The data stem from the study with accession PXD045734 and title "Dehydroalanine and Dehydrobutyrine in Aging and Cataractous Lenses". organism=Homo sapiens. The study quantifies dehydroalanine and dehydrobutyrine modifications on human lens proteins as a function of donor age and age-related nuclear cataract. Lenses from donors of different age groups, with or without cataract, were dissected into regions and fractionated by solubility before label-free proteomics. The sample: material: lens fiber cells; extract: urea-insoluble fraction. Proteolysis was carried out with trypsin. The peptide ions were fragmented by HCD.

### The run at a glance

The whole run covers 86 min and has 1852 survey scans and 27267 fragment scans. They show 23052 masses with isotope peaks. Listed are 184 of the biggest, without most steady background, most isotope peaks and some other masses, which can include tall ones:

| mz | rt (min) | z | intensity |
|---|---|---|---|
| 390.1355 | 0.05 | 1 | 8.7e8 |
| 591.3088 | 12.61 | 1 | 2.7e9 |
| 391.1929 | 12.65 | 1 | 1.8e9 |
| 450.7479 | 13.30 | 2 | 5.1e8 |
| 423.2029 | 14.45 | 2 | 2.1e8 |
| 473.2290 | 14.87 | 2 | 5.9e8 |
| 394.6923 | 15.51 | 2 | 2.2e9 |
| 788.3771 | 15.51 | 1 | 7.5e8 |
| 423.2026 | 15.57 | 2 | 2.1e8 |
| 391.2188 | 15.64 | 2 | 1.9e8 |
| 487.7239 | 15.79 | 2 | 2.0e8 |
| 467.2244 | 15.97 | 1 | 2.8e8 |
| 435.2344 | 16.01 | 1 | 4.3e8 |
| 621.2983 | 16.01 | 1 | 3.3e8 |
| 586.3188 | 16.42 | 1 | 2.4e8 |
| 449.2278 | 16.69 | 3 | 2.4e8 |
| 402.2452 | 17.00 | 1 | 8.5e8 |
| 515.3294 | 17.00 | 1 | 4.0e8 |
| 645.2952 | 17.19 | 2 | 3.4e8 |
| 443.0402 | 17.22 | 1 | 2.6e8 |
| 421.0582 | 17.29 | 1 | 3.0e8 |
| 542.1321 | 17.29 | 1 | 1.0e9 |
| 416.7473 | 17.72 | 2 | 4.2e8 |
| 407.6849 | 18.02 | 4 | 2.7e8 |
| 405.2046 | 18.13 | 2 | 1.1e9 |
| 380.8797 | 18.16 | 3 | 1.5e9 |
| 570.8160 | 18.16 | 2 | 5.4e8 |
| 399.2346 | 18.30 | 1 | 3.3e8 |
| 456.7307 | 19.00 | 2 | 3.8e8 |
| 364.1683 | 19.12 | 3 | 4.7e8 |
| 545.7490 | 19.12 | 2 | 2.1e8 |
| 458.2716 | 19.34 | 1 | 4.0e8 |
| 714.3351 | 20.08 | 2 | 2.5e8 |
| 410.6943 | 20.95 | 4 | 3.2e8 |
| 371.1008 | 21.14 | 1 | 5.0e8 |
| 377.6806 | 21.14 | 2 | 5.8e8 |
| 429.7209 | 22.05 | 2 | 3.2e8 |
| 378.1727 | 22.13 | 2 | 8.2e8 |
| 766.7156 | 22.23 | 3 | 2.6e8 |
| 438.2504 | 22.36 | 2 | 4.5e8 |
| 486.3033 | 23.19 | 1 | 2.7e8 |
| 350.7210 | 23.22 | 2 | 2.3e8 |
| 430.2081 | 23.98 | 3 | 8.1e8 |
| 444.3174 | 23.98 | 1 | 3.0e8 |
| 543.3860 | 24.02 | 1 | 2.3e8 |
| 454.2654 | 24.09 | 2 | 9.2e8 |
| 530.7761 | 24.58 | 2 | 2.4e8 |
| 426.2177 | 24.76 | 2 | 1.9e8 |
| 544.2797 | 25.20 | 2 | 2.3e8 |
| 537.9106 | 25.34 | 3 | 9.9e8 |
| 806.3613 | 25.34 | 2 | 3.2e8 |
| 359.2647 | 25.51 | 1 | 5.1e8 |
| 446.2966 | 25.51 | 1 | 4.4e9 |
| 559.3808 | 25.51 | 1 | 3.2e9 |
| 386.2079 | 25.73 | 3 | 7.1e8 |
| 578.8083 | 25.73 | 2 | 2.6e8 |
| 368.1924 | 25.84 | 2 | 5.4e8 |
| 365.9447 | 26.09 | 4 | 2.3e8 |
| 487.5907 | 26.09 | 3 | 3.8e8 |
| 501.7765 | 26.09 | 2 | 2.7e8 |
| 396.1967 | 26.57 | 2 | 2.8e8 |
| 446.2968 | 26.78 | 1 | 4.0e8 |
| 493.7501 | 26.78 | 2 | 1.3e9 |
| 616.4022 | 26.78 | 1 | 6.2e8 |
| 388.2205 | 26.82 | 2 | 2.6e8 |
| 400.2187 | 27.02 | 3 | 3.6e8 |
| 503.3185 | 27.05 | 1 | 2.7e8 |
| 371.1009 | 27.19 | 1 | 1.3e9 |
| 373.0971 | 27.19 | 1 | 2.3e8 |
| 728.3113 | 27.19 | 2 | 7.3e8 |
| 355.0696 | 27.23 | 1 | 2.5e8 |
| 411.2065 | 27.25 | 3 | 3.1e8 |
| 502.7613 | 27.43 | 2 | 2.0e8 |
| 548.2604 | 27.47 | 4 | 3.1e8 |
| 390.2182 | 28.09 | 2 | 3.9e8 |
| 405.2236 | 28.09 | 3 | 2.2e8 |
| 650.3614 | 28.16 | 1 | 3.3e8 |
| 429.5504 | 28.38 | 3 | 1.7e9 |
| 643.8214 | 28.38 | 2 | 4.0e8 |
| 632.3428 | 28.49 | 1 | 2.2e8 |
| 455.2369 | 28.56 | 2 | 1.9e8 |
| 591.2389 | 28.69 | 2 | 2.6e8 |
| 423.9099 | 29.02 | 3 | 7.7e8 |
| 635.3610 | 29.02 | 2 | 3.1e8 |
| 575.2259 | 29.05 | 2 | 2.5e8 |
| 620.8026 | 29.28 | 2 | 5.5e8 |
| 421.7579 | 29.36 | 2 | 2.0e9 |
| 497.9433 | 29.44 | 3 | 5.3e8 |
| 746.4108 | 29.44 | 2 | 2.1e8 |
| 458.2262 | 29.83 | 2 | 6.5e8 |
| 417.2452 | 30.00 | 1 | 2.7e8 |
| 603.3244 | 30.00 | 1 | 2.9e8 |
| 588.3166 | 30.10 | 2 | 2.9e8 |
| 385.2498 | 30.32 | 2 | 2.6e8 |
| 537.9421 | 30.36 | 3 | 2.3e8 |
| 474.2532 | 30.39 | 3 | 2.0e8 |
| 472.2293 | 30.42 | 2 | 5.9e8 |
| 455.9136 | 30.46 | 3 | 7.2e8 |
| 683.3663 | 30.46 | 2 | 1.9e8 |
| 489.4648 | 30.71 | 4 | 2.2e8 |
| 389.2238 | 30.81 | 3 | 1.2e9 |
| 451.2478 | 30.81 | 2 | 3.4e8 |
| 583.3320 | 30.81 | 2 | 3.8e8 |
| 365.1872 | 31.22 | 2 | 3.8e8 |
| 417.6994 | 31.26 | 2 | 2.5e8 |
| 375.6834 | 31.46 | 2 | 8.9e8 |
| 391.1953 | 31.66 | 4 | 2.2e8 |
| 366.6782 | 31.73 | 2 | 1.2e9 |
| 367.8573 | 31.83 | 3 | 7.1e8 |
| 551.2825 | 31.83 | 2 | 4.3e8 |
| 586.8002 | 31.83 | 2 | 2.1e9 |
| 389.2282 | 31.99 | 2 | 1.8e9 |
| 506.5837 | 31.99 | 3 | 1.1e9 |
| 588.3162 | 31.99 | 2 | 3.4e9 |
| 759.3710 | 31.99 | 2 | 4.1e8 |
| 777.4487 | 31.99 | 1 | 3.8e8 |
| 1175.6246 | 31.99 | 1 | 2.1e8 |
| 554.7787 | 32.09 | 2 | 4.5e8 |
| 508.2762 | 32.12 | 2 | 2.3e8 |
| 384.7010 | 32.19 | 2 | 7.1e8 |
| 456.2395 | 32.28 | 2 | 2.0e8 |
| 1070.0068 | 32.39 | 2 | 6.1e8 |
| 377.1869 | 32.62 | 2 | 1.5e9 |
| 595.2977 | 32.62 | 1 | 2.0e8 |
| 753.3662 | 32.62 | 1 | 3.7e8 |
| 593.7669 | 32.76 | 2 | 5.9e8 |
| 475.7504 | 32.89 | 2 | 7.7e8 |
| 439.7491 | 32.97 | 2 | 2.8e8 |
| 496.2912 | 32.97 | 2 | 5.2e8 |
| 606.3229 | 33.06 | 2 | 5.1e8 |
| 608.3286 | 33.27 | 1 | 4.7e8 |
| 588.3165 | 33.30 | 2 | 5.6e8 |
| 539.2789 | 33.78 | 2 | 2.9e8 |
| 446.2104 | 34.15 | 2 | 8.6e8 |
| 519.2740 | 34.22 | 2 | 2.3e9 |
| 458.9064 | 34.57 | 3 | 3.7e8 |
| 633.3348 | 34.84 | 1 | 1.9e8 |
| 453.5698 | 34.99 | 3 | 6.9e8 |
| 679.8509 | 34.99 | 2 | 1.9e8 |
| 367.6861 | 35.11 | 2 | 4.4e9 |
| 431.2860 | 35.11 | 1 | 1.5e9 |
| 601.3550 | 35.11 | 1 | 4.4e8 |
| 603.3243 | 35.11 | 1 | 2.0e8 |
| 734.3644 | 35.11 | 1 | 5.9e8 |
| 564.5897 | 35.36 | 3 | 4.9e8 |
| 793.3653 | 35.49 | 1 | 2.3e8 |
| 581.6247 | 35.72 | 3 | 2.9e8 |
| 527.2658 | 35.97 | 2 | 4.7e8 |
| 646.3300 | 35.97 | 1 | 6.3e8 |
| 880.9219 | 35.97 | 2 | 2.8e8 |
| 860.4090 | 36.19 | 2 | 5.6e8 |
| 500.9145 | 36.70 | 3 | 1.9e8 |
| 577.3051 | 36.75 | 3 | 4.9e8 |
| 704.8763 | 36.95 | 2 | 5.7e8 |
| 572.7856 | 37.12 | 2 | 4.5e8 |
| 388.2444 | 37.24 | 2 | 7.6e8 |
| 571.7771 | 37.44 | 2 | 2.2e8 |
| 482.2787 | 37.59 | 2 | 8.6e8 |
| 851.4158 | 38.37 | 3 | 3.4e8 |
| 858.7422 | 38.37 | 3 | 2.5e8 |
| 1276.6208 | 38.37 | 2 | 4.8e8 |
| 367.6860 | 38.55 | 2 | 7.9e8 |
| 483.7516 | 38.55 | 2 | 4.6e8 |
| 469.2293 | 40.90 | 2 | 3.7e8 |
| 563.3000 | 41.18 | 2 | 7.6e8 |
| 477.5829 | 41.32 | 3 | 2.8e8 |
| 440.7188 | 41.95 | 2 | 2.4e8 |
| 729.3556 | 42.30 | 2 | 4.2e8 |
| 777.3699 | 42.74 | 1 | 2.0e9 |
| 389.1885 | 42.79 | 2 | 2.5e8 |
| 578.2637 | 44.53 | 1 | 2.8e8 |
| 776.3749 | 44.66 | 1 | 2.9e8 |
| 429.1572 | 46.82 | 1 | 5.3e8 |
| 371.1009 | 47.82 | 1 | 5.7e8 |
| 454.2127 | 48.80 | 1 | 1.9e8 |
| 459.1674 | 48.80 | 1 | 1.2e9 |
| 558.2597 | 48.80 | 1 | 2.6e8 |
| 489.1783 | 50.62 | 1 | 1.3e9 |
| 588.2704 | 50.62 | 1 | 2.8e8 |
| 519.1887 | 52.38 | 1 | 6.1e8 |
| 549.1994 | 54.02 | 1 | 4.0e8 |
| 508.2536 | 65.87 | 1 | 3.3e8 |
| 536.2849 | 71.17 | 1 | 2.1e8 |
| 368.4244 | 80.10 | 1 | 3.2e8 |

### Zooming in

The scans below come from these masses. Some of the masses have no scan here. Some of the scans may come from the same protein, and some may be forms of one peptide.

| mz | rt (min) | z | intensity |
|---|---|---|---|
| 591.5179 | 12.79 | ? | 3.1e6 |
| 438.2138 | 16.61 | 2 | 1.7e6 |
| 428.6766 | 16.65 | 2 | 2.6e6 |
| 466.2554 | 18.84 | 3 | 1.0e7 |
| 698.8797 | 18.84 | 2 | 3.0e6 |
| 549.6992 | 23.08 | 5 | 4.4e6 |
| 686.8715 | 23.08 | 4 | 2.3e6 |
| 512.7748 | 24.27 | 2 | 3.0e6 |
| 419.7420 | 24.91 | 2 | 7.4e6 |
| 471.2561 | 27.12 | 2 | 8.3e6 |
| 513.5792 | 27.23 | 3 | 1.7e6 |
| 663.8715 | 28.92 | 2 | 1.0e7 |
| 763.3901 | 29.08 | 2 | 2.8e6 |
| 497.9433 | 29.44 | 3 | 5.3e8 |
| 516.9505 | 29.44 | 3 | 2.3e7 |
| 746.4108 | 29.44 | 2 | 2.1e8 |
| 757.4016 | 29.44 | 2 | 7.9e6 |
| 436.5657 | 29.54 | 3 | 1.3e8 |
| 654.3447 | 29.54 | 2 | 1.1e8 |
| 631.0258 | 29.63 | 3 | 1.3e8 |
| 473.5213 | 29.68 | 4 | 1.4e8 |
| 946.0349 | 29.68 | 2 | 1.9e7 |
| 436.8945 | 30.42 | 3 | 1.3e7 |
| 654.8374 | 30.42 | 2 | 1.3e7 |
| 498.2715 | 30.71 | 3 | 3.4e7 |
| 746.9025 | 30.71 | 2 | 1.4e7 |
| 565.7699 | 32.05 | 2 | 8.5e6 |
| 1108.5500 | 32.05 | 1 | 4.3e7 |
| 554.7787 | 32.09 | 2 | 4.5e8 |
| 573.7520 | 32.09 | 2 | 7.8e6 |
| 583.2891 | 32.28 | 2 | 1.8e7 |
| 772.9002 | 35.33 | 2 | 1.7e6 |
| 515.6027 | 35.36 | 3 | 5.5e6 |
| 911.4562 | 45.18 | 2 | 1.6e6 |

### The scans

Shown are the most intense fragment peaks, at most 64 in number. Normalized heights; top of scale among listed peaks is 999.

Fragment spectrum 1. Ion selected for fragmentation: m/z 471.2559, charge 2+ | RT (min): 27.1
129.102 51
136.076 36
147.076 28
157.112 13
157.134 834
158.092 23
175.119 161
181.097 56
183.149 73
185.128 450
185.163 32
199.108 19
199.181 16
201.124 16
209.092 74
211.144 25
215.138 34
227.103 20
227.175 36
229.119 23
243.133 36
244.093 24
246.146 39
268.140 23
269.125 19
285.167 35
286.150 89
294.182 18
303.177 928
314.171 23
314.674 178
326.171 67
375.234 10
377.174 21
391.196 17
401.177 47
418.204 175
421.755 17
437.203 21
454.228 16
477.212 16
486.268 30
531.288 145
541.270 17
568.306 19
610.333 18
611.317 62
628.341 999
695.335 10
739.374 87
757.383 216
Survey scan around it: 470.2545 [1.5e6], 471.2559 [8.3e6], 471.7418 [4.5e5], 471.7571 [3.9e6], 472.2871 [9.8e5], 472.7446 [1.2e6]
Candidate peptides: none found

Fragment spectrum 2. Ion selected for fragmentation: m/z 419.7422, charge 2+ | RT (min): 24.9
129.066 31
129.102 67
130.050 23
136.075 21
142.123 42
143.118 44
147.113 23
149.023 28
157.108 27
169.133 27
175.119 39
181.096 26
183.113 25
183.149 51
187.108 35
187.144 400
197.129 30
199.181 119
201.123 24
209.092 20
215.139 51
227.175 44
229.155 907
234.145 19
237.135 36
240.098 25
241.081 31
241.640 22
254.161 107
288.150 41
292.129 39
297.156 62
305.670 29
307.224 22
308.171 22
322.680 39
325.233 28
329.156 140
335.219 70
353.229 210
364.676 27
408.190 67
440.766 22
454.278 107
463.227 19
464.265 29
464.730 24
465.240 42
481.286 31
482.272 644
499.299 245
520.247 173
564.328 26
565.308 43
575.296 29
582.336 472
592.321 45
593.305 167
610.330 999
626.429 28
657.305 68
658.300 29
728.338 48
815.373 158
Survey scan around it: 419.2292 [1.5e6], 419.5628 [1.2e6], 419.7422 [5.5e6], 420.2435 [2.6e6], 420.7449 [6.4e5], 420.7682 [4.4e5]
Candidate peptides:
- RPVEQPL | 75%
- something unlisted | 25%
From: Gap junction alpha-8 protein (GJA8, P48165), if the peptide is right
Explained peaks: 610.33 [b5]; 229.16 [y2]; 482.27 [b4]; 582.34 [a5]; 353.23 [b3]; 593.31 [b5-NH3]; 254.16 [b2]; 454.28 [a4]; 335.22 [b3-H2O]; 297.16 [b5-NH3(2+)]; 592.32 [b5-H2O]; 237.14 [b2-NH3]; 197.13 [internal PV]; 305.67 [b5(2+)]; 464.27 [b4-H2O]; 325.23 [a3]; 169.13 [internal PV-CO]; 241.64 [b4(2+)]

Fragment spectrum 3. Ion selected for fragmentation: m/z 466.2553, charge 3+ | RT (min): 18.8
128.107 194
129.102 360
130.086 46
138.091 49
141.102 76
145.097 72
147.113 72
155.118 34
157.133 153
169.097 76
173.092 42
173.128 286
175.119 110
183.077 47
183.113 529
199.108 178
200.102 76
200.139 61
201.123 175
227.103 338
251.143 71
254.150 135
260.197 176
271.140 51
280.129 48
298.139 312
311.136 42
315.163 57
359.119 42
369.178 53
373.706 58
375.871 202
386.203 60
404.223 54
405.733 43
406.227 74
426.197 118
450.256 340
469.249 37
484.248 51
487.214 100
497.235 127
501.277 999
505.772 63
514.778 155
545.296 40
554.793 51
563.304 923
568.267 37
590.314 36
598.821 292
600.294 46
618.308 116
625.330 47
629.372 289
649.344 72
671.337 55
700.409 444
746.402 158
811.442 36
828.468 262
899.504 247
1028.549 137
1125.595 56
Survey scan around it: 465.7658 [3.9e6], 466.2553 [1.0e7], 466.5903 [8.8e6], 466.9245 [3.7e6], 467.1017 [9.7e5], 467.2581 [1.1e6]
Candidate peptides:
- VTAPEAQAKPSAAR | 99%
From: Sodium/potassium/calcium exchanger 2 (SLC24A2, Q9UI40)
Explained peaks: 501.28 [y5]; 563.30 [y11(2+)]; 183.11 [b2-H2O]; 700.41 [y7]; 450.26 [y9(2+)]; 227.10 [internal PE]; 298.14 [internal APE]; 598.82 [y12(2+)]; 629.37 [y6]; 173.13 [a2]; 828.47 [y8]; 899.50 [y9]; 375.87 [y11(3+)]; 199.11 [internal PE-CO]; 201.12 [b2]; 514.78 [y10(2+)]; 1028.55 [y10]; 254.15 [b3-H2O]; 497.24 [internal PEAQA]; 426.20 [internal PEAQ]; 175.12 [y1]; 200.10 [internal AQ]; 169.10 [internal AP]; 141.10 [internal AP-CO]; 406.23 [y8-NH3(2+)]; 145.10 [internal TA-CO]; 649.34 [y13(2+)]; 251.14 [y5(2+)]; 505.77 [y10-H2O(2+)]; 200.14 [internal AK]; 1125.60 [y11]; 404.22 [y4]; 369.18 [internal APEA]; 554.79 [y11-NH3(2+)]; 271.14 [internal AQA]; 484.25 [y5-NH3]; 280.13 [internal APE-H2O]; 625.33 [internal PEAQAK]; 405.73 [y8-H2O(2+)]; 173.09 [internal TA]; 590.31 [y12-NH3(2+)]; 811.44 [y8-NH3]

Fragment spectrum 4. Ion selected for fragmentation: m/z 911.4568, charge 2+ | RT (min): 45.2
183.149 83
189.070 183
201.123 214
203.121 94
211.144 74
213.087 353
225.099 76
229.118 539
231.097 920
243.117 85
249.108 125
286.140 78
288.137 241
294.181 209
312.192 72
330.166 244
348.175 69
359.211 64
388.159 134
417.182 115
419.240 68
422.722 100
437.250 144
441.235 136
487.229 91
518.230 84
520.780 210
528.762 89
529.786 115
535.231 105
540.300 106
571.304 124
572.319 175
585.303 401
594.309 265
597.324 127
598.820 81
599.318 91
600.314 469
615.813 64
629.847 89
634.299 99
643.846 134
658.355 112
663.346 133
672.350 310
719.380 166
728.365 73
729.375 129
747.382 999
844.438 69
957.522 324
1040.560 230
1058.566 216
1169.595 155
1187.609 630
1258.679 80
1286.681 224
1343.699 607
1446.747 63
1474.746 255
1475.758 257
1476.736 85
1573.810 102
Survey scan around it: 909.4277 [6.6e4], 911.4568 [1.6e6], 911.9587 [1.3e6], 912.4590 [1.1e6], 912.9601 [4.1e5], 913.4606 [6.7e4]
Candidate peptides:
- IVSHYFPLTEVGMVET | 99%
From: Gap junction alpha-8 protein (GJA8, P48165)
Explained peaks: 747.38 [b6]; 231.10 [y2-H2O]; 1187.61 [b10]; 1343.70 [b12]; 229.12 [internal EV]; 600.31 [b5]; 585.30 [b10-H2O(2+)]; 957.52 [b8]; 672.35 [b12(2+)]; 594.31 [b10(2+)]; 1475.76 [b13 iso1]; 1474.75 [b13]; 330.17 [y3-H2O]; 288.14 [internal VGM]; 1040.56 [b9-H2O]; 1286.68 [b11]; 1058.57 [b9]; 201.12 [internal EV-CO]; 520.78 [b9-H2O(2+)]; 294.18 [internal PLT-H2O]; 189.07 [internal GM]; 572.32 [a5]; 1169.60 [b10-H2O]; 437.25 [b4]; 441.24 [internal PLTE]; 643.85 [b11(2+)]; 388.16 [internal SHY]; 663.35 [b12-H2O(2+)]; 729.38 [b6-H2O]; 597.32 [internal PLTEVG]; 249.11 [y2]; 417.18 [internal EVGM]; 529.79 [b9(2+)]; 540.30 [internal PLTEV]; 535.23 [internal SHYF]; 1573.81 [b14]; 487.23 [internal VSHY]; 518.23 [y5-H2O]; 183.15 [internal PL-CO]; 1258.68 [a11]; 286.14 [internal EVG]; 225.10 [internal SH]; 211.14 [internal PL]; 312.19 [internal PLT]; 348.18 [y3]; 844.44 [b7]; 419.24 [b4-H2O]; 1446.75 [a13]

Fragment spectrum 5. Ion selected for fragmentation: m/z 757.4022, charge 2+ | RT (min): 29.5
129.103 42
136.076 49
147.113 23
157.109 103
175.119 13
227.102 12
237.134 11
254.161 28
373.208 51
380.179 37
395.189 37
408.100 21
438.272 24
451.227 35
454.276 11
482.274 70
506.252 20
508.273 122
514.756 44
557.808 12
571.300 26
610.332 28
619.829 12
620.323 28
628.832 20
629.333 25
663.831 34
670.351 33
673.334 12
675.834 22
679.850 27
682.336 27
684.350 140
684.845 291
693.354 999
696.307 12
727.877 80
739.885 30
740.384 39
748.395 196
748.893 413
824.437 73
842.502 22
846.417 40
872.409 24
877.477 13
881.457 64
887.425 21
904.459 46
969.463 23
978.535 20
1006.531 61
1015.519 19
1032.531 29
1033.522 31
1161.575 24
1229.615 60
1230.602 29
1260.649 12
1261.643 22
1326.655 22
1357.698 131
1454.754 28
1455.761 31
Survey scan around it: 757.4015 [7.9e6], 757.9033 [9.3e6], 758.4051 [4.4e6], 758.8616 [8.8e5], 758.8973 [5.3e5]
Candidate peptides: no peptide assigned

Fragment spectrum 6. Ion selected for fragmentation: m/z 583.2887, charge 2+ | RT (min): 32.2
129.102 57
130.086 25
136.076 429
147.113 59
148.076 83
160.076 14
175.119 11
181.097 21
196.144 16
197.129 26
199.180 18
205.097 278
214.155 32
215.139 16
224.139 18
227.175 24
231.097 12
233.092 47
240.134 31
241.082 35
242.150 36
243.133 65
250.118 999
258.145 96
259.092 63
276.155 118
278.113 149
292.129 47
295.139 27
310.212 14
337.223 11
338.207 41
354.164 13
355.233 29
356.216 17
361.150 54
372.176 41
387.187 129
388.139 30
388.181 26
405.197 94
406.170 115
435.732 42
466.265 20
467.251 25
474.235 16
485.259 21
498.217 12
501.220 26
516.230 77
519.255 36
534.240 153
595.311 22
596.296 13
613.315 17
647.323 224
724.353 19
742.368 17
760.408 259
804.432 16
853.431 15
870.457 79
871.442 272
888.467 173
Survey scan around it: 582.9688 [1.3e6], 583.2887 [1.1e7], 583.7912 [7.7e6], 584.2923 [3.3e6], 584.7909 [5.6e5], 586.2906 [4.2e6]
Candidate peptides:
- [+57.0215]-GYQLLEEEK | 70%
- something unlisted | 30%
From: Gap junction alpha-8 protein (GJA8, P48165), if the peptide is right
Explained peaks: 250.12 [a2]; 136.08 [imm. Y]; 871.44 [y7-NH3]; 760.41 [y6]; 647.32 [y5]; 888.47 [y7]; 534.24 [y4]; 278.11 [b2]; 387.19 [y3-H2O]; 276.16 [y2]; 406.17 [b3]; 258.15 [y2-H2O]; 405.20 [y3]; 870.46 [y7-H2O]; 516.23 [y4-H2O]; 243.13 [internal LE]; 259.09 [internal EE]; 147.11 [y1]; 129.10 [y1-H2O]; 292.13 [internal YQ]; 435.73 [y7-H2O(2+)]; 372.18 [internal LEE]; 338.21 [internal LLE-H2O]; 519.26 [b4]; 242.15 [internal QL]; 241.08 [internal EE-H2O]; 214.16 [internal QL-CO]; 355.23 [internal QLL]; 501.22 [internal LEEE]; 130.09 [y1-NH3]; 227.18 [internal LL]; 485.26 [internal LLEE]; 199.18 [internal LL-CO]; 356.22 [internal LLE]; 215.14 [internal LE-CO]; 354.16 [internal LEE-H2O]; 231.10 [internal EE-CO]

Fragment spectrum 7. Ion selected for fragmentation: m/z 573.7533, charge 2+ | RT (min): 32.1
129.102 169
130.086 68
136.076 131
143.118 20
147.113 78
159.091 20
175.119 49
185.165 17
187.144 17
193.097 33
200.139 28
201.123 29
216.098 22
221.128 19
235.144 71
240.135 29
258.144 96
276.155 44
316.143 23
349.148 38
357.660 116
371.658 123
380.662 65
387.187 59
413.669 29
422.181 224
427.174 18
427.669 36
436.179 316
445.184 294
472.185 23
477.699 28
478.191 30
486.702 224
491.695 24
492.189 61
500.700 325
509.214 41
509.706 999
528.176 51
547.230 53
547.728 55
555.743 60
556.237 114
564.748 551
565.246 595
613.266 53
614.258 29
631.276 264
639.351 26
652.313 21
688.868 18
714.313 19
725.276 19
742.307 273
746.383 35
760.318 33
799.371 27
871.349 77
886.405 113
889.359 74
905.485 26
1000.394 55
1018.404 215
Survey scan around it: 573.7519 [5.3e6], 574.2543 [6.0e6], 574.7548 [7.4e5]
Candidate peptides:
- GYQLLEEEK, carrying a calcium ion in place of two protons (+37.947 Da) at an undetermined site | 25%
- something unlisted | 75%
From: Gap junction alpha-8 protein (GJA8, P48165), if the peptide is right
Explained peaks: 565.25 [p-H2O(2+) iso1]; 564.75 [p-H2O(2+)]; 742.31 [b6]; 129.10 [y1-H2O]; 136.08 [imm. Y]; 258.14 [y2-H2O]; 147.11 [y1]; 871.35 [b7]; 130.09 [y1-NH3]; 387.19 [y3-H2O]; 1000.39 [b8]; 276.16 [y2]; 349.15 [b3]; 193.10 [a2]; 725.28 [b6-NH3]; 714.31 [a6]

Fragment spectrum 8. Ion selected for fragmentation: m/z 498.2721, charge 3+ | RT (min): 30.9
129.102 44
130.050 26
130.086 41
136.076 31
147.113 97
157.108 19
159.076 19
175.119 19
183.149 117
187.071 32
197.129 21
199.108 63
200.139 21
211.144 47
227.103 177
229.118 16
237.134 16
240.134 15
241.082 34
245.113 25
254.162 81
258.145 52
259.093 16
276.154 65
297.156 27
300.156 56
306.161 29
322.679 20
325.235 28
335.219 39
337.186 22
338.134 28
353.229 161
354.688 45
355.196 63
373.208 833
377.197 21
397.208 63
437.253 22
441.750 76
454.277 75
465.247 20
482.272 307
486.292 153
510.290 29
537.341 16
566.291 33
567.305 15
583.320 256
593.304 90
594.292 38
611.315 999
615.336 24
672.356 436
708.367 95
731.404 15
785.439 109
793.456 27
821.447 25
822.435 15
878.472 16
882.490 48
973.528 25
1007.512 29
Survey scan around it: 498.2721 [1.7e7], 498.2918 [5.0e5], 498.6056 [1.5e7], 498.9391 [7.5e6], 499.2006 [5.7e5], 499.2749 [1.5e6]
Candidate peptides:
- RPVEQ[+0.9840]PLGEIPEK | 99%
From: Gap junction alpha-8 protein (GJA8, P48165)
Explained peaks: 611.32 [b5]; 373.21 [y3]; 672.36 [y6]; 482.27 [b4]; 583.32 [a5]; 227.10 [internal Q[+0.9840]P]; 353.23 [b3]; 486.29 [y4]; 183.15 [internal PL-CO]; 785.44 [y7]; 147.11 [y1]; 708.37 [b6]; 593.30 [b5-H2O]; 254.16 [b2]; 441.75 [y8(2+)]; 454.28 [a4]; 276.15 [y2]; 199.11 [internal Q[+0.9840]P-CO]; 397.21 [internal Q[+0.9840]PLG]; 355.20 [y3-H2O]; 300.16 [internal LGE]; 258.15 [y2-H2O]; 882.49 [y8]; 211.14 [internal PL]; 354.69 [b6(2+)]; 129.10 [y1-H2O]; 130.09 [y1-NH3]; 335.22 [b3-H2O]; 594.29 [b5-NH3]; 241.08 [internal EQ[+0.9840]-H2O]; 187.07 [internal GE]; 510.29 [internal PLGEI]; 1007.51 [b9]; 306.16 [b5(2+)]; 325.24 [a3]; 297.16 [b5-H2O(2+)]; 793.46 [a7]; 821.45 [b7]; 615.34 [y5]; 197.13 [internal PV]; 465.25 [b4-NH3]; 159.08 [internal GE-CO]; 237.13 [b2-NH3]; 878.47 [b8]; 259.09 [internal EQ[+0.9840]]; 229.12 [internal VE]

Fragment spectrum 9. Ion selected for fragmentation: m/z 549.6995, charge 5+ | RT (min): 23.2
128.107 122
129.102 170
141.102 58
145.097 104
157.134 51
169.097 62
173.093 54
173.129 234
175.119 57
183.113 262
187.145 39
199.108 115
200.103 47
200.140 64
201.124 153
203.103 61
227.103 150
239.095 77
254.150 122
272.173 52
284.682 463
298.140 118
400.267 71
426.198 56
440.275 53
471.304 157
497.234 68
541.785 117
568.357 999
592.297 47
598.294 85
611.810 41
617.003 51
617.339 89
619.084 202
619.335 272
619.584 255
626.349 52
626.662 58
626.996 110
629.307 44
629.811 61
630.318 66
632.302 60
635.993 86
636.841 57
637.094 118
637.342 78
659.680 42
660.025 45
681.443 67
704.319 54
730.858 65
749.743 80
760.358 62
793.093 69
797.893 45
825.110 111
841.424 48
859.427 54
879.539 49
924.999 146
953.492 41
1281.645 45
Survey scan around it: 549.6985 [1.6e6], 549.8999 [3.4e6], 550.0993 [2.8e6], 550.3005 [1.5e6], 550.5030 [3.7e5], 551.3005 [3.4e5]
Relative to scan 3, this peptide measures about 1347.72 Da heavier. The peaks in common include that scan's b2 and y1. Shifted by that mass, divided by the ion's charge: scan 3's y5(2+) to 925.00 (y17(2+) here).
Candidate peptides:
- VTAPEAQAKPSAARDKDEPTLPAKPR | 90%
From: Sodium/potassium/calcium exchanger 2 (SLC24A2, Q9UI40)
Explained peaks: 568.36 [y5]; 284.68 [y5(2+)]; 183.11 [b2-H2O]; 173.13 [a2]; 471.30 [y4]; 201.12 [b2]; 227.10 [internal PE]; 925.00 [y17(2+)]; 254.15 [b3-H2O]; 298.14 [internal APE]; 199.11 [internal PT]; 825.11 [b24(3+)]; 145.10 [internal TA-CO]; 617.34 [y17(3+) iso1]; 598.29 [internal PSAARD]; 749.74 [y21(3+)]; 400.27 [y3]; 497.23 [internal PEAQA]; 681.44 [y6]; 200.14 [internal AK]; 169.10 [internal AP]; 141.10 [internal AP-CO]; 175.12 [y1]; 426.20 [internal PEAQ]; 173.09 [internal TA]; 440.28 [y8(2+)]; 272.17 [y2]; 617.00 [y17(3+)]; 879.54 [y8]; 200.10 [internal AQ]

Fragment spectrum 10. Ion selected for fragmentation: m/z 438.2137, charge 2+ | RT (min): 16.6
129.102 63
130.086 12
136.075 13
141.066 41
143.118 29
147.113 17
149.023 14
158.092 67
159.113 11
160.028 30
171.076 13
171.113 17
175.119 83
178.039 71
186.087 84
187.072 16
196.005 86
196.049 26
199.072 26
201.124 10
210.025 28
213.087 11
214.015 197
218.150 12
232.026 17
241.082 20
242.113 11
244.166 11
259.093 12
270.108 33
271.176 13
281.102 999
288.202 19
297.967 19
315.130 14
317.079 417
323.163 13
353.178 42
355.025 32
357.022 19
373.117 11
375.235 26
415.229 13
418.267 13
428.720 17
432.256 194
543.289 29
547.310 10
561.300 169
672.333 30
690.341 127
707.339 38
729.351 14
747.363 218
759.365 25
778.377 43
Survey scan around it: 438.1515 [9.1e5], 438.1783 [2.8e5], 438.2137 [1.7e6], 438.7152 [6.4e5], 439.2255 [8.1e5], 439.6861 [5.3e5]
Candidate peptides:
- [+57.0215]-AGEEGSIR | 85%
- something unlisted | 15%
From: Cell adhesion molecule 1 (CADM1, Q9BY67)
Explained peaks: 747.36 [y7]; 432.26 [y4]; 561.30 [y5]; 690.34 [y6]; 186.09 [b2]; 175.12 [y1]; 158.09 [a2]; 672.33 [y6-H2O]; 543.29 [y5-H2O]; 375.24 [y3]; 288.20 [y2]; 315.13 [b3]; 729.35 [y7-H2O]; 271.18 [y2-NH3]; 415.23 [y4-NH3]

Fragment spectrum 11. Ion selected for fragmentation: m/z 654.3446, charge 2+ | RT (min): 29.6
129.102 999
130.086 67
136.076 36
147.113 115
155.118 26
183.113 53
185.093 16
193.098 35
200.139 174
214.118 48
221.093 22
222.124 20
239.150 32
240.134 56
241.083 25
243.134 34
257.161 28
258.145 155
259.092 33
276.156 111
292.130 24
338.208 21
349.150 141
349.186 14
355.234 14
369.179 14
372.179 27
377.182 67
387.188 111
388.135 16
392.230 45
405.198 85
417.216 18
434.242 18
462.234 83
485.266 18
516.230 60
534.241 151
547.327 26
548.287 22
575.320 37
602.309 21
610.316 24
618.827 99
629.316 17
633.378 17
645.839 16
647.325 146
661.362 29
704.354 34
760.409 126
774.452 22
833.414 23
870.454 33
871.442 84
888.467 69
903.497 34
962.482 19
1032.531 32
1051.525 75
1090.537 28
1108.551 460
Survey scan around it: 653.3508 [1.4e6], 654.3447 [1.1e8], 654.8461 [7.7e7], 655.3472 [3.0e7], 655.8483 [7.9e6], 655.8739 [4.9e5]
Candidate peptides:
- AKGYQLLEEEK | 99%
From: Gap junction alpha-8 protein (GJA8, P48165)
Explained peaks: 129.10 [y1-H2O]; 1108.55 [y9]; 200.14 [b2]; 258.15 [y2-H2O]; 534.24 [y4]; 647.33 [y5]; 349.15 [internal GYQ]; 760.41 [y6]; 147.11 [y1]; 276.16 [y2]; 387.19 [y3-H2O]; 618.83 [y10(2+)]; 405.20 [y3]; 871.44 [y7-NH3]; 462.23 [internal GYQL]; 1051.53 [y8]; 888.47 [y7]; 130.09 [y1-NH3]; 516.23 [y4-H2O]; 240.13 [b3-NH3]; 183.11 [b2-NH3]; 136.08 [imm. Y]; 193.10 [internal GY-CO]; 243.13 [internal LE]; 903.50 [b8]; 870.45 [y7-H2O]; 259.09 [internal EE]; 239.15 [b3-H2O]; 1032.53 [b9]; 661.36 [b6]; 1090.54 [y9-H2O]; 257.16 [b3]; 372.18 [internal LEE]; 241.08 [internal EE-H2O]; 292.13 [internal YQ]; 610.32 [y10-NH3(2+)]; 221.09 [internal GY]; 774.45 [b7]; 548.29 [b5]; 629.32 [y5-H2O]; 388.14 [internal EEE]; 645.84 [p-NH3(2+)]; 355.23 [internal QLL]; 349.19 [internal KGY]

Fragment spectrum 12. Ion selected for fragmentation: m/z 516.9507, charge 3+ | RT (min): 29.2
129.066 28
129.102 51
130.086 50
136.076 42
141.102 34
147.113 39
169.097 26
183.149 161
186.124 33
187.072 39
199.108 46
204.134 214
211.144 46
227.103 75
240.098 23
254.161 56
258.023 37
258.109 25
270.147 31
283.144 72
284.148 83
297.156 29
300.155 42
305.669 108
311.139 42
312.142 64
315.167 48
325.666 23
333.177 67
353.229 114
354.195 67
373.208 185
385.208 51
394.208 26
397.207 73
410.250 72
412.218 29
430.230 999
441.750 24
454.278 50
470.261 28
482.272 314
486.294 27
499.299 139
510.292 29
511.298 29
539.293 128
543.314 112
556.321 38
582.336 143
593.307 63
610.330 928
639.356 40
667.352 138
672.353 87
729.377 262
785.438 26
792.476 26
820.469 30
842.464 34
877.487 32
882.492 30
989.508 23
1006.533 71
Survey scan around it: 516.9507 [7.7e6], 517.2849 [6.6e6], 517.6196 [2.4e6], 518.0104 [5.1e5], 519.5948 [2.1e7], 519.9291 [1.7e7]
Relative to scan 8, this peptide measures about 56.04 Da heavier. The peaks in common include that scan's b2, b3, b4 and y1. Shifted by that mass: scan 8's b7 to 877.49 (b8 here).
Candidate peptides:
- RPVEQPLGEIPE[+57.0215]K | 70%
- something unlisted | 30%
From: Gap junction alpha-8 protein (GJA8, P48165), if the peptide is right
Explained peaks: 430.23 [y3]; 610.33 [b5]; 482.27 [b4]; 729.38 [y6]; 183.15 [internal PL-CO]; 582.34 [a5]; 353.23 [b3]; 543.31 [y4]; 305.67 [b5(2+)]; 672.35 [y5]; 397.21 [internal IPE[+57.0215]]; 1006.53 [b9]; 333.18 [y2]; 354.20 [b6(2+)]; 593.31 [b5-NH3]; 254.16 [b2]; 129.10 [y1-H2O]; 130.09 [y1-NH3]; 454.28 [a4]; 315.17 [y2-H2O]; 211.14 [internal PL]; 300.16 [internal LGE]; 187.07 [internal GE]; 147.11 [y1]; 842.46 [y7]; 877.49 [b8]; 820.47 [b7]; 297.16 [b5-NH3(2+)]; 412.22 [y3-H2O]; 510.29 [internal PLGEI]; 470.26 [y8(2+)]; 792.48 [a7]; 258.11 [internal EQ]; 240.10 [internal EQ-H2O]; 989.51 [b9-NH3]

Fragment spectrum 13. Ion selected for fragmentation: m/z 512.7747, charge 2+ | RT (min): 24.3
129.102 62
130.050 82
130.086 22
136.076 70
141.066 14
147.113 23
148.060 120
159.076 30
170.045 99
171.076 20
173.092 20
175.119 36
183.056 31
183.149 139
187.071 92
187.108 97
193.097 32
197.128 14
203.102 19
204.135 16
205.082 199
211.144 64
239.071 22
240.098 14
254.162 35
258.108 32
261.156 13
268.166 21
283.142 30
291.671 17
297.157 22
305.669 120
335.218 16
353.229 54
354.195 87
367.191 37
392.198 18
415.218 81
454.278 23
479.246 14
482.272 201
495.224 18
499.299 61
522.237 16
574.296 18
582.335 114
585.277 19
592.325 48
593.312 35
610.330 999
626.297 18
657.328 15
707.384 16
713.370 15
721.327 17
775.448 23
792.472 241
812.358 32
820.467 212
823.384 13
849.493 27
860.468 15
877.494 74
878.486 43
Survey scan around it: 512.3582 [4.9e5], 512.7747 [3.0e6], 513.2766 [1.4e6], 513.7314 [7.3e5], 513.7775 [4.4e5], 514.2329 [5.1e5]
Against scan 8, this peptide measures about 468.26 Da lighter. Recurring here: that scan's b2, b3 and b4.
Candidate peptides:
- RPVEQPLGE | 99%
From: Gap junction alpha-8 protein (GJA8, P48165)
Explained peaks: 610.33 [b5]; 792.47 [a7]; 820.47 [b7]; 482.27 [b4]; 205.08 [y2]; 183.15 [internal PL-CO]; 148.06 [y1]; 305.67 [b5(2+)]; 582.34 [a5]; 187.07 [y2-H2O]; 354.20 [b6(2+)]; 130.05 [y1-H2O]; 415.22 [y4]; 877.49 [b8]; 211.14 [internal PL]; 353.23 [b3]; 592.33 [b5-H2O]; 254.16 [b2]; 258.11 [internal EQ]; 849.49 [a8]; 454.28 [a4]; 297.16 [b5-NH3(2+)]; 268.17 [internal PLG]; 707.38 [b6]; 335.22 [b3-H2O]; 860.47 [b8-NH3]; 197.13 [internal PV]; 240.10 [internal EQ-H2O]

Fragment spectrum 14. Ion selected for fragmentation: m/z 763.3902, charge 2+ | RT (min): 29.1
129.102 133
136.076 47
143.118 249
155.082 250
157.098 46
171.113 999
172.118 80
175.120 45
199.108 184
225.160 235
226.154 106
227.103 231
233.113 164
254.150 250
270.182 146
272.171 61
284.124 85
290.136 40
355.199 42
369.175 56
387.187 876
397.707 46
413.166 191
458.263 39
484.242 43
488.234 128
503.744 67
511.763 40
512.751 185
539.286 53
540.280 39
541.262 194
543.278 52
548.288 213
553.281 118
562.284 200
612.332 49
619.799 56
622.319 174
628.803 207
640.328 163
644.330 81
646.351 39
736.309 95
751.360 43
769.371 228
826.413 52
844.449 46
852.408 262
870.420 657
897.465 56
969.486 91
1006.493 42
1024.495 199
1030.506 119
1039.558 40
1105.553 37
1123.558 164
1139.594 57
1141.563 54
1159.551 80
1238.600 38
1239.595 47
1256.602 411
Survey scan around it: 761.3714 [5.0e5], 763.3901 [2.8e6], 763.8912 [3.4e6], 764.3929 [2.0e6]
Candidate peptides:
- VAVPEGEKVETPGVD | 99%
From: Gap junction alpha-8 protein (GJA8, P48165)
Explained peaks: 171.11 [b2]; 387.19 [y4]; 1256.60 [y12]; 254.15 [internal PGV]; 143.12 [a2]; 628.80 [y12(2+)]; 541.26 [internal PEGEK]; 413.17 [internal PEGE]; 233.11 [y2]; 640.33 [internal PEGEKV]; 270.18 [b3]; 488.23 [y5]; 1030.51 [y10]; 284.12 [internal PEG]; 172.12 [b2 iso1]; 1159.55 [y11]; 1139.59 [b11]; 619.80 [y12-H2O(2+)]; 369.18 [y4-H2O]; 1239.60 [y12-H2O iso1]; 844.45 [y8]; 355.20 [internal TPGV]; 290.14 [y3]; 458.26 [internal KVET]; 1238.60 [y12-H2O]

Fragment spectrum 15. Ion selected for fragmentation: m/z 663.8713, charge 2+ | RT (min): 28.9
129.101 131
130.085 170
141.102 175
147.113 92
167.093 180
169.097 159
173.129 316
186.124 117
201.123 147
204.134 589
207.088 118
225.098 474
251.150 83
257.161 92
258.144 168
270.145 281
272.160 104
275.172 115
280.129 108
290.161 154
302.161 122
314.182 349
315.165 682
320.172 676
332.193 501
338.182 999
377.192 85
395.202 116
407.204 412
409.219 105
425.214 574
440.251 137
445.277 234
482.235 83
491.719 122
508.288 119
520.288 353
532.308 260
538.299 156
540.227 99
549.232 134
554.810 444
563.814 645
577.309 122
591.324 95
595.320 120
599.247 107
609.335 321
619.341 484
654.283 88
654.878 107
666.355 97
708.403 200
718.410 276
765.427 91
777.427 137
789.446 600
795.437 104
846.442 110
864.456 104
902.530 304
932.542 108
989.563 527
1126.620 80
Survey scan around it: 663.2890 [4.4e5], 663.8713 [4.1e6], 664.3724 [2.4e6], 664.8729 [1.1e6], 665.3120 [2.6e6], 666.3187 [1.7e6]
Candidate peptides: unassigned

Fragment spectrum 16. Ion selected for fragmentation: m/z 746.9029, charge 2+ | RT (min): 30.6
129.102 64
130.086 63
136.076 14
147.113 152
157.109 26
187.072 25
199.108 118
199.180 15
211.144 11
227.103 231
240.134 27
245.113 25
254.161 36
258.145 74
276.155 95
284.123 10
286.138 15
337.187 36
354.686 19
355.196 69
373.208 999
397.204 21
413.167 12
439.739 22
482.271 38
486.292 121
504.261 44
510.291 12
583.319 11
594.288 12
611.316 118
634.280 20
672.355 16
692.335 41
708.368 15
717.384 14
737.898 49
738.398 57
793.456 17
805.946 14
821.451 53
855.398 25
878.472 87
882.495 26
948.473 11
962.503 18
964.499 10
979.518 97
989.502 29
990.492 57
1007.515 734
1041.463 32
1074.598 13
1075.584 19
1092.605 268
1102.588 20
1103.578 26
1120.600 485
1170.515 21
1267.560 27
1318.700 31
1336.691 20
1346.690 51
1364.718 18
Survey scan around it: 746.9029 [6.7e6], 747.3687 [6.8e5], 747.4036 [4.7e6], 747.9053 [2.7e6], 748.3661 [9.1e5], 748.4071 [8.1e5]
The same neutral mass as scan 8, in a different charge state and at about the same time. Shared peaks include scan 8's b8, b9, y1, y2, y3, y4, y6 and y8.
Candidate peptides:
- RPVEQ[+0.9840]PLGEIPEK | 98%
From: Gap junction alpha-8 protein (GJA8, P48165)
Explained peaks: 373.21 [y3]; 1007.52 [b9]; 1120.60 [b10]; 1092.61 [a10]; 227.10 [internal Q[+0.9840]P]; 147.11 [y1]; 486.29 [y4]; 611.32 [b5]; 199.11 [internal Q[+0.9840]P-CO]; 979.52 [a9]; 276.16 [y2]; 878.47 [b8]; 258.15 [y2-H2O]; 355.20 [y3-H2O]; 129.10 [y1-H2O]; 130.09 [y1-NH3]; 738.40 [p-H2O(2+) iso1]; 990.49 [b9-NH3]; 821.45 [b7]; 1346.69 [b12]; 737.90 [p-H2O(2+)]; 504.26 [b9(2+)]; 482.27 [b4]; 254.16 [b2]; 1318.70 [y12-H2O]; 989.50 [b9-H2O]; 1103.58 [b10-NH3]; 882.50 [y8]; 187.07 [internal GE]; 439.74 [b8(2+)]; 1336.69 [y12]; 1102.59 [b10-H2O]; 354.69 [b6(2+)]; 793.46 [a7]; 672.36 [y6]; 708.37 [b6]; 594.29 [b5-NH3]; 510.29 [internal PLGEI]; 583.32 [a5]; 211.14 [internal PL]

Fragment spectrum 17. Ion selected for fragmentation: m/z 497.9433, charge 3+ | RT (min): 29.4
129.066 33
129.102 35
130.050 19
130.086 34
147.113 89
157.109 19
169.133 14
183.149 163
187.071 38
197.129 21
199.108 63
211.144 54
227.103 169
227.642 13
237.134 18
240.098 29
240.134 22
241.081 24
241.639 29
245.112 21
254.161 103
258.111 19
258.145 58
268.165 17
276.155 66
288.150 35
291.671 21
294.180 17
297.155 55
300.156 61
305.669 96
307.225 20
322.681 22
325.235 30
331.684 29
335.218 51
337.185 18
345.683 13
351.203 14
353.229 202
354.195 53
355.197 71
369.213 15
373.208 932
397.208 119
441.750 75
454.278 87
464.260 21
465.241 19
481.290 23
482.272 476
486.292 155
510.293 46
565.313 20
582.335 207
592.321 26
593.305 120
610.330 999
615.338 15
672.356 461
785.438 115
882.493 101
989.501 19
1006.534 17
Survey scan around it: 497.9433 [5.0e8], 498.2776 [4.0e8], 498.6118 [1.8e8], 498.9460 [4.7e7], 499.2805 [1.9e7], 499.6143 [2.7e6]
Compared with scan 16, the neutral mass is about 0.98 Da lighter. Recurring here: scan 16's b2, b4, y1, y2, y3, y4, y6 and y8. Shifted by that mass, divided by the ion's charge: scan 16's b5 to 610.33, b6(2+) to 354.20, b9 to 1006.53.
Candidate peptides:
- RPVEQPLGEIPEK | 99%
From: Gap junction alpha-8 protein (GJA8, P48165)
Explained peaks: 610.33 [b5]; 373.21 [y3]; 482.27 [b4]; 672.36 [y6]; 582.34 [a5]; 353.23 [b3]; 227.10 [internal PE]; 183.15 [internal PL-CO]; 486.29 [y4]; 593.31 [b5-NH3]; 397.21 [internal PLGE]; 785.44 [y7]; 254.16 [b2]; 882.49 [y8]; 305.67 [b5(2+)]; 147.11 [y1]; 454.28 [a4]; 441.75 [y8(2+)]; 355.20 [y3-H2O]; 276.16 [y2]; 199.11 [internal PE-CO]; 300.16 [internal LGE]; 258.15 [y2-H2O]; 297.16 [b5-NH3(2+)]; 211.14 [internal PL]; 354.20 [b6(2+)]; 335.22 [b3-H2O]; 510.29 [internal PLGEI]; 187.07 [internal GE]; 129.10 [y1-H2O]; 130.09 [y1-NH3]; 325.24 [a3]; 241.64 [b4(2+)]; 592.32 [b5-H2O]; 197.13 [internal PV]; 464.26 [b4-H2O]; 989.50 [b9-NH3]; 465.24 [b4-NH3]; 237.13 [b2-NH3]; 1006.53 [b9]; 268.17 [internal PLG]; 615.34 [y5]; 169.13 [internal PV-CO]; 345.68 [b6-NH3(2+)]

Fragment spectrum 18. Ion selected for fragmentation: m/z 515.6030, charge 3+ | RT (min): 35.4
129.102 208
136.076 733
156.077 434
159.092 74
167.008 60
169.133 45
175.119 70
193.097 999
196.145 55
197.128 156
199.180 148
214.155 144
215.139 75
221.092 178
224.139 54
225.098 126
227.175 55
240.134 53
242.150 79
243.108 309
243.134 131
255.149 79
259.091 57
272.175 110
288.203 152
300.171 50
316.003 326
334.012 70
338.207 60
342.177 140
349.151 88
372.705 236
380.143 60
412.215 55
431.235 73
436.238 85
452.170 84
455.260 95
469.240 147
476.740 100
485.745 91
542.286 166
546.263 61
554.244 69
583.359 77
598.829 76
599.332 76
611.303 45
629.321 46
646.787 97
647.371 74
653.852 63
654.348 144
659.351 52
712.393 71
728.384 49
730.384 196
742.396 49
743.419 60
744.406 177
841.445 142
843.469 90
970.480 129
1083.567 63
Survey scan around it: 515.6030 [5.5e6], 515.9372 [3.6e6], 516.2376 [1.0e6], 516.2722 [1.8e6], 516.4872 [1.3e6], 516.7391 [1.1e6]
Candidate peptides:
- GYQLLEEEKIVSH | 99%
From: Gap junction alpha-8 protein (GJA8, P48165)
Explained peaks: 193.10 [a2]; 136.08 [imm. Y]; 156.08 [y1]; 243.11 [y2]; 221.09 [b2]; 542.29 [y9(2+)]; 199.18 [internal LL-CO]; 654.35 [y11-NH3(2+)]; 214.16 [internal QL-CO]; 841.45 [y7]; 342.18 [y3]; 243.13 [internal LE]; 970.48 [y8]; 225.10 [y2-H2O]; 476.74 [y8-H2O(2+)]; 455.26 [y4]; 485.75 [y8(2+)]; 349.15 [b3]; 242.15 [internal QL]; 583.36 [y5]; 599.33 [y10(2+) iso1]; 598.83 [y10(2+)]; 215.14 [internal LE-CO]; 712.39 [y6]; 1083.57 [y9]; 653.85 [y11-H2O(2+)]; 259.09 [internal EE]; 227.18 [internal LL]; 412.22 [y7-H2O(2+)]

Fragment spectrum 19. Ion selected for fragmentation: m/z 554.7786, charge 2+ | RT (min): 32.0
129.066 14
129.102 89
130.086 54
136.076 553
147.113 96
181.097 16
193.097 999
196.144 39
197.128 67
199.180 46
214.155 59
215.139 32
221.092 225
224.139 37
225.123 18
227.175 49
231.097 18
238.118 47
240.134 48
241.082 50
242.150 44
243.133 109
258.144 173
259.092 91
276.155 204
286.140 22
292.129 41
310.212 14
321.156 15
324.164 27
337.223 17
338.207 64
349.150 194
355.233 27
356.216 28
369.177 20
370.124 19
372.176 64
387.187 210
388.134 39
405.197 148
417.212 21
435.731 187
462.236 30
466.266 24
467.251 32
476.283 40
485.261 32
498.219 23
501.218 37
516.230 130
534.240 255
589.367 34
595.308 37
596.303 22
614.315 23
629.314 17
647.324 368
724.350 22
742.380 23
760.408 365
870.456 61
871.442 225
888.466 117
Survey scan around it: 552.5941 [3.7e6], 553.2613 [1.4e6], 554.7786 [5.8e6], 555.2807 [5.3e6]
Relative to scan 11, this peptide measures about 199.13 Da lighter. Shared peaks include scan 11's y1, y2, y3, y4, y5, y6 and y7. Shifted by that mass: that scan's b5 to 349.15 (b3 here), b6 to 462.24 (b4 here).
Candidate peptides:
- GYQLLEEEK | 99%
From: Gap junction alpha-8 protein (GJA8, P48165)
Explained peaks: 193.10 [a2]; 136.08 [imm. Y]; 647.32 [y5]; 760.41 [y6]; 534.24 [y4]; 221.09 [b2]; 871.44 [y7-NH3]; 387.19 [y3-H2O]; 276.16 [y2]; 349.15 [b3]; 435.73 [y7-H2O(2+)]; 258.14 [y2-H2O]; 405.20 [y3]; 516.23 [y4-H2O]; 888.47 [y7]; 243.13 [internal LE]; 147.11 [y1]; 259.09 [internal EE]; 129.10 [y1-H2O]; 338.21 [internal LLE-H2O]; 372.18 [internal LEE]; 870.46 [y7-H2O]; 214.16 [internal QL-CO]; 130.09 [y1-NH3]; 241.08 [internal EE-H2O]; 227.18 [internal LL]; 199.18 [internal LL-CO]; 242.15 [internal QL]; 292.13 [internal YQ]; 388.13 [internal EEE]; 501.22 [internal LEEE]; 215.14 [internal LE-CO]; 485.26 [internal LLEE]; 462.24 [b4]; 356.22 [internal LLE]; 324.16 [y5(2+)]; 355.23 [internal QLL]; 370.12 [internal EEE-H2O]; 225.12 [internal LE-H2O]; 231.10 [internal EE-CO]; 629.31 [y5-H2O]; 321.16 [a3]

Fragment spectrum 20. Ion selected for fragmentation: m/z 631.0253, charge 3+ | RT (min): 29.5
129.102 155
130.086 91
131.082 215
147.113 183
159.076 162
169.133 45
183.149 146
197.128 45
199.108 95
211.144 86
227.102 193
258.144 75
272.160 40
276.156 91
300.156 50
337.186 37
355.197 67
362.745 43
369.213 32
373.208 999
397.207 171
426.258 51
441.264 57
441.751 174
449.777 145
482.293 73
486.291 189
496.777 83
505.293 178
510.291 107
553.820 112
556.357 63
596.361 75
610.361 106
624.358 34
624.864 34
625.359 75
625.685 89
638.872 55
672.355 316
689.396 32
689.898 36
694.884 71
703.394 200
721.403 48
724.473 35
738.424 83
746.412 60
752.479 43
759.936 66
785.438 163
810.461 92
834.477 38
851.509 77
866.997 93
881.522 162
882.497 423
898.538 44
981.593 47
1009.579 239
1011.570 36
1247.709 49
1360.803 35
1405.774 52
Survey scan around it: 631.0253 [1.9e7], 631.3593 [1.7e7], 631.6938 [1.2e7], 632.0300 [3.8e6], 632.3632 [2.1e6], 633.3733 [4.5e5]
Against scan 17, this peptide measures about 399.25 Da heavier. Shared peaks include that scan's y1, y2, y3, y4, y6, y7, y8 and y8(2+). Shifted by that mass, divided by the ion's charge: that scan's b3 to 752.48 (b7 here), b4 to 881.52 (b8 here), b4(2+) to 441.26 (b8(2+) here), b5 to 1009.58 (b9 here), b5(2+) to 505.29 (b9(2+) here).
Candidate peptides:
- SALKRPVEQPLGEIPEK | 99%
From: Gap junction alpha-8 protein (GJA8, P48165)
Explained peaks: 373.21 [y3]; 882.50 [y8]; 672.36 [y6]; 1009.58 [b9]; 131.08 [a2]; 703.39 [b13(2+)]; 227.10 [internal PE]; 486.29 [y4]; 147.11 [y1]; 505.29 [b9(2+)]; 441.75 [y8(2+)]; 397.21 [internal PLGE]; 785.44 [y7]; 159.08 [b2]; 881.52 [b8]; 129.10 [y1-H2O]; 183.15 [internal PL-CO]; 553.82 [b10(2+)]; 510.29 [internal PLGEI]; 610.36 [b11(2+)]; 199.11 [internal PE-CO]; 867.00 [y15(2+)]; 810.46 [y14(2+)]; 130.09 [y1-NH3]; 276.16 [y2]; 211.14 [internal PL]; 496.78 [b9-NH3(2+)]; 258.14 [y2-H2O]; 694.88 [b13-NH3(2+)]; 355.20 [y3-H2O]; 759.94 [b14(2+)]; 556.36 [b5]; 746.41 [y13(2+)]; 441.26 [b8(2+)]; 638.87 [b12(2+)]; 1405.77 [b13]; 300.16 [internal LGE]; 169.13 [internal PV-CO]; 197.13 [internal PV]; 752.48 [b7]; 272.16 [b3]

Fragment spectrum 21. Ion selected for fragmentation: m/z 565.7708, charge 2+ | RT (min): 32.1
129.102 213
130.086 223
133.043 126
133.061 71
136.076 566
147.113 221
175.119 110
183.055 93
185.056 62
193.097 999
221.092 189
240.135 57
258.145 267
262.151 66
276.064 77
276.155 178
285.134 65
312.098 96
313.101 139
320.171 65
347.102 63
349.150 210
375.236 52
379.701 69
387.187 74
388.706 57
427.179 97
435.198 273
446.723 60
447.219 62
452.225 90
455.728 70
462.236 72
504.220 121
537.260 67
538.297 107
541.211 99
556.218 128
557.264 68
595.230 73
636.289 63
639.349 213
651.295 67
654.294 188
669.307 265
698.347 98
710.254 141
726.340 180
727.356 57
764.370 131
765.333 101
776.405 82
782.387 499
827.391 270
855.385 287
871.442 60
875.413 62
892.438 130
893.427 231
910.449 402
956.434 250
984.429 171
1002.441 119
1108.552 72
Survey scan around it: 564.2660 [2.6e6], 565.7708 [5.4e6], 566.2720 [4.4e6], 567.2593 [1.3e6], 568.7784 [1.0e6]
Compared with scan 19, the neutral mass is about 21.98 Da heavier. Recurring here: scan 19's b2, b3, b4, y1 and y2. Shifted by that mass: that scan's y4 to 556.22, y5 to 669.31, y6 to 782.39, y7 to 910.45.
Candidate peptides:
- GYQLLEEEK, carrying a sodium ion in place of a proton (+21.982 Da) at an undetermined site | 90%
From: Gap junction alpha-8 protein (GJA8, P48165)
Explained peaks: 193.10 [a2]; 136.08 [imm. Y]; 782.39 [y6]; 910.45 [y7]; 855.39 [b7]; 827.39 [a7]; 258.15 [y2-H2O]; 669.31 [y5]; 956.43 [a8]; 893.43 [y7-NH3]; 130.09 [y1-NH3]; 147.11 [y1]; 129.10 [y1-H2O]; 349.15 [b3]; 221.09 [b2]; 726.34 [b6]; 276.16 [y2]; 984.43 [b8]; 892.44 [y7-H2O]; 556.22 [y4]; 698.35 [a6]; 387.19 [y3-H2O]; 462.24 [b4]; 455.73 [y7(2+)]; 651.30 [y5-H2O]; 537.26 [y8(2+)]; 447.22 [y7-NH3(2+)]; 446.72 [y7-H2O(2+)]

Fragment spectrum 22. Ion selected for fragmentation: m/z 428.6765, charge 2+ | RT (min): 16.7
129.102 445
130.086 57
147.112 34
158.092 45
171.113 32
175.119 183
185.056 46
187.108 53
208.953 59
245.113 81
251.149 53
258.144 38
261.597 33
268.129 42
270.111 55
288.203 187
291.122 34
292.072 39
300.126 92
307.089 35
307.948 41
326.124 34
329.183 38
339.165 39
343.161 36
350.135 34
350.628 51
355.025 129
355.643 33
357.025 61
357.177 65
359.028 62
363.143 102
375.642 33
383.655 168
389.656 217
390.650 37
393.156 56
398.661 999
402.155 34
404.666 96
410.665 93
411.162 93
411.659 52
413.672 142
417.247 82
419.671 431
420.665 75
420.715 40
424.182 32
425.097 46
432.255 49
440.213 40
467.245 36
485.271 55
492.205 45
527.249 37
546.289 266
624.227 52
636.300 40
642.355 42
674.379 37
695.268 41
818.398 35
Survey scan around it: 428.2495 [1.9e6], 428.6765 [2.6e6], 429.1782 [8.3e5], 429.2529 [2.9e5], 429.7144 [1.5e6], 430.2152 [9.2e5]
Candidate peptides:
- AGEEGSIR plus a calcium ion in place of two protons (+37.947 Da), site not determined | 45%
- something unlisted | 55%
From: Cell adhesion molecule 1 (CADM1, Q9BY67), if the peptide is right
Explained peaks: 419.67 [p-H2O(2+)]; 288.20 [y2]; 175.12 [y1]; 393.16 [y7(2+)]; 432.26 [y4]; 425.10 [b4]; 158.09 [y1-NH3]; 355.64 [y6-H2O(2+)]

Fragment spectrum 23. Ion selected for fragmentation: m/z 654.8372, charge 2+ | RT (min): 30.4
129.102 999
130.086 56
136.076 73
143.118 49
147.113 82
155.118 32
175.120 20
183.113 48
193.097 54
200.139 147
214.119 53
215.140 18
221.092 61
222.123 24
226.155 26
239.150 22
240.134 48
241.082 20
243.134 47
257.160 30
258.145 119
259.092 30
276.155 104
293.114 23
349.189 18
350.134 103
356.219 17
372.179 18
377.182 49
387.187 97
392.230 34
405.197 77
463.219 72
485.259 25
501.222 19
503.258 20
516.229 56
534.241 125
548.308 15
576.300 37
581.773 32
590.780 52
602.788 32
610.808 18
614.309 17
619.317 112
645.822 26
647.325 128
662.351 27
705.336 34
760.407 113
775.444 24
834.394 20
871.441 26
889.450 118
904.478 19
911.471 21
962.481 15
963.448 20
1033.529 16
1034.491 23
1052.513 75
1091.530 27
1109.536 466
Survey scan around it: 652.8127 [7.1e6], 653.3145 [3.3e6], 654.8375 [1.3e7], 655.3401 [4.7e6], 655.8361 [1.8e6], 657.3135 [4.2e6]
Compared with scan 11, the neutral mass is about 0.99 Da heavier. Shared peaks include scan 11's b2, b3, y1, y2, y3, y4, y5 and y6. Moved by the same mass: that scan's b6 to 662.35, b8 to 904.48, b9 to 1033.53, y7 to 889.45, y8 to 1052.51.
Candidate peptides:
- AKGYQ[+0.9840]LLEEEK | 99%
From: Gap junction alpha-8 protein (GJA8, P48165)
Explained peaks: 129.10 [y1-H2O]; 1109.54 [y9]; 200.14 [b2]; 647.33 [y5]; 534.24 [y4]; 258.15 [y2-H2O]; 889.45 [y7]; 760.41 [y6]; 619.32 [y10(2+)]; 276.16 [y2]; 350.13 [internal GYQ[+0.9840]]; 387.19 [y3-H2O]; 147.11 [y1]; 405.20 [y3]; 1052.51 [y8]; 136.08 [imm. Y]; 463.22 [internal GYQ[+0.9840]L]; 221.09 [internal GY]; 516.23 [y4-H2O]; 130.09 [y1-NH3]; 193.10 [internal GY-CO]; 240.13 [b3-NH3]; 183.11 [b2-NH3]; 243.13 [internal Q[+0.9840]L]; 257.16 [b3]; 259.09 [internal EE]; 1091.53 [y9-H2O]; 662.35 [b6]; 871.44 [y7-H2O]; 485.26 [internal Q[+0.9840]LLE]; 293.11 [internal YQ[+0.9840]]; 239.15 [b3-H2O]; 241.08 [internal EE-H2O]; 904.48 [b8]; 501.22 [internal LEEE]; 215.14 [internal Q[+0.9840]L-CO]; 349.19 [internal KGY]; 610.81 [y10-NH3(2+)]; 372.18 [internal LEE]; 356.22 [internal Q[+0.9840]LL]; 1033.53 [b9]

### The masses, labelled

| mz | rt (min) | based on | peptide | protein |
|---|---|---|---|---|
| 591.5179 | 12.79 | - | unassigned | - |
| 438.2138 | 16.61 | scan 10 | [+57.0215]-AGEEGSIR | CADM1 |
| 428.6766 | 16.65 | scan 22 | AGEEGSIR with a calcium ion in place of two protons (+37.947 Da); the site is not settled (only a guess) | CADM1, if the peptide is right |
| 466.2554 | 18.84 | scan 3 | VTAPEAQAKPSAAR | SLC24A2 |
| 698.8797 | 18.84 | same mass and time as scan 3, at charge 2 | VTAPEAQAKPSAAR | SLC24A2 |
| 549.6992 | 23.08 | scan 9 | VTAPEAQAKPSAARDKDEPTLPAKPR | SLC24A2 |
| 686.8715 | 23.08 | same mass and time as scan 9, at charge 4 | VTAPEAQAKPSAARDKDEPTLPAKPR | SLC24A2 |
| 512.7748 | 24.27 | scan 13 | RPVEQPLGE | GJA8 |
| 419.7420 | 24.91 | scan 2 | RPVEQPL (uncertain) | GJA8, if the peptide is right |
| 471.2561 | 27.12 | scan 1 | unassigned | - |
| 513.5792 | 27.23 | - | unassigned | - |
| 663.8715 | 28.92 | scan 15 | unassigned | - |
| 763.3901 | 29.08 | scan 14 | VAVPEGEKVETPGVD | GJA8 |
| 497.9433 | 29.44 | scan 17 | RPVEQPLGEIPEK | GJA8 |
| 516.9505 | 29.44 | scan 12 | RPVEQPLGEIPE[+57.0215]K (uncertain) | GJA8, if the peptide is right |
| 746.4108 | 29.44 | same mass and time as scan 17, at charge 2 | RPVEQPLGEIPEK | GJA8 |
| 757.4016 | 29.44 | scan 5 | unassigned | - |
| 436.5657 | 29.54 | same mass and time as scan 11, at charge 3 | AKGYQLLEEEK | GJA8 |
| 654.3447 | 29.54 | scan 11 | AKGYQLLEEEK | GJA8 |
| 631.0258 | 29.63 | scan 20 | SALKRPVEQPLGEIPEK | GJA8 |
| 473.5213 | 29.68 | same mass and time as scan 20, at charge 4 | SALKRPVEQPLGEIPEK | GJA8 |
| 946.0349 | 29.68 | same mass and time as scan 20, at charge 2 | SALKRPVEQPLGEIPEK | GJA8 |
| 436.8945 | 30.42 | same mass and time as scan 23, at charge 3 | AKGYQ[+0.9840]LLEEEK | GJA8 |
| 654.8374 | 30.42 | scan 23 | AKGYQ[+0.9840]LLEEEK | GJA8 |
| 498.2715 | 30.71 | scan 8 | RPVEQ[+0.9840]PLGEIPEK | GJA8 |
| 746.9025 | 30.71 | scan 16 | RPVEQ[+0.9840]PLGEIPEK | GJA8 |
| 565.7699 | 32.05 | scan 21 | GYQLLEEEK with a sodium ion in place of a proton (+21.982 Da) (unlocalised) | GJA8 |
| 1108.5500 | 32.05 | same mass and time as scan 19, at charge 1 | GYQLLEEEK | GJA8 |
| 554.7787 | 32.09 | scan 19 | GYQLLEEEK | GJA8 |
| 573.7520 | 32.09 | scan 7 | GYQLLEEEK and a calcium ion in place of two protons (+37.947 Da), position not fixed by the fragments (only a guess) | GJA8, if the peptide is right |
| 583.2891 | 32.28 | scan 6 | [+57.0215]-GYQLLEEEK (uncertain) | GJA8, if the peptide is right |
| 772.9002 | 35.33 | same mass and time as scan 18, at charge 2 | GYQLLEEEKIVSH | GJA8 |
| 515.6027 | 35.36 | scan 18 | GYQLLEEEKIVSH | GJA8 |
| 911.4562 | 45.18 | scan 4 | IVSHYFPLTEVGMVET | GJA8 |

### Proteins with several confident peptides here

- Scans 3 and 9: 2 peptides of Sodium/potassium/calcium exchanger 2 (SLC24A2, Q9UI40). These scans cover residues 302-327 of its 661 residues.
- Scans 4, 8, 11, 13, 14, 16, 17, 18, 19, 20, 21 and 23: 8 peptides of Gap junction alpha-8 protein (GJA8, P48165). These scans cover residues 234-250, 263-289 and 364-378 of its 433 residues. Scans 2, 6, 7 and 12 may belong here too.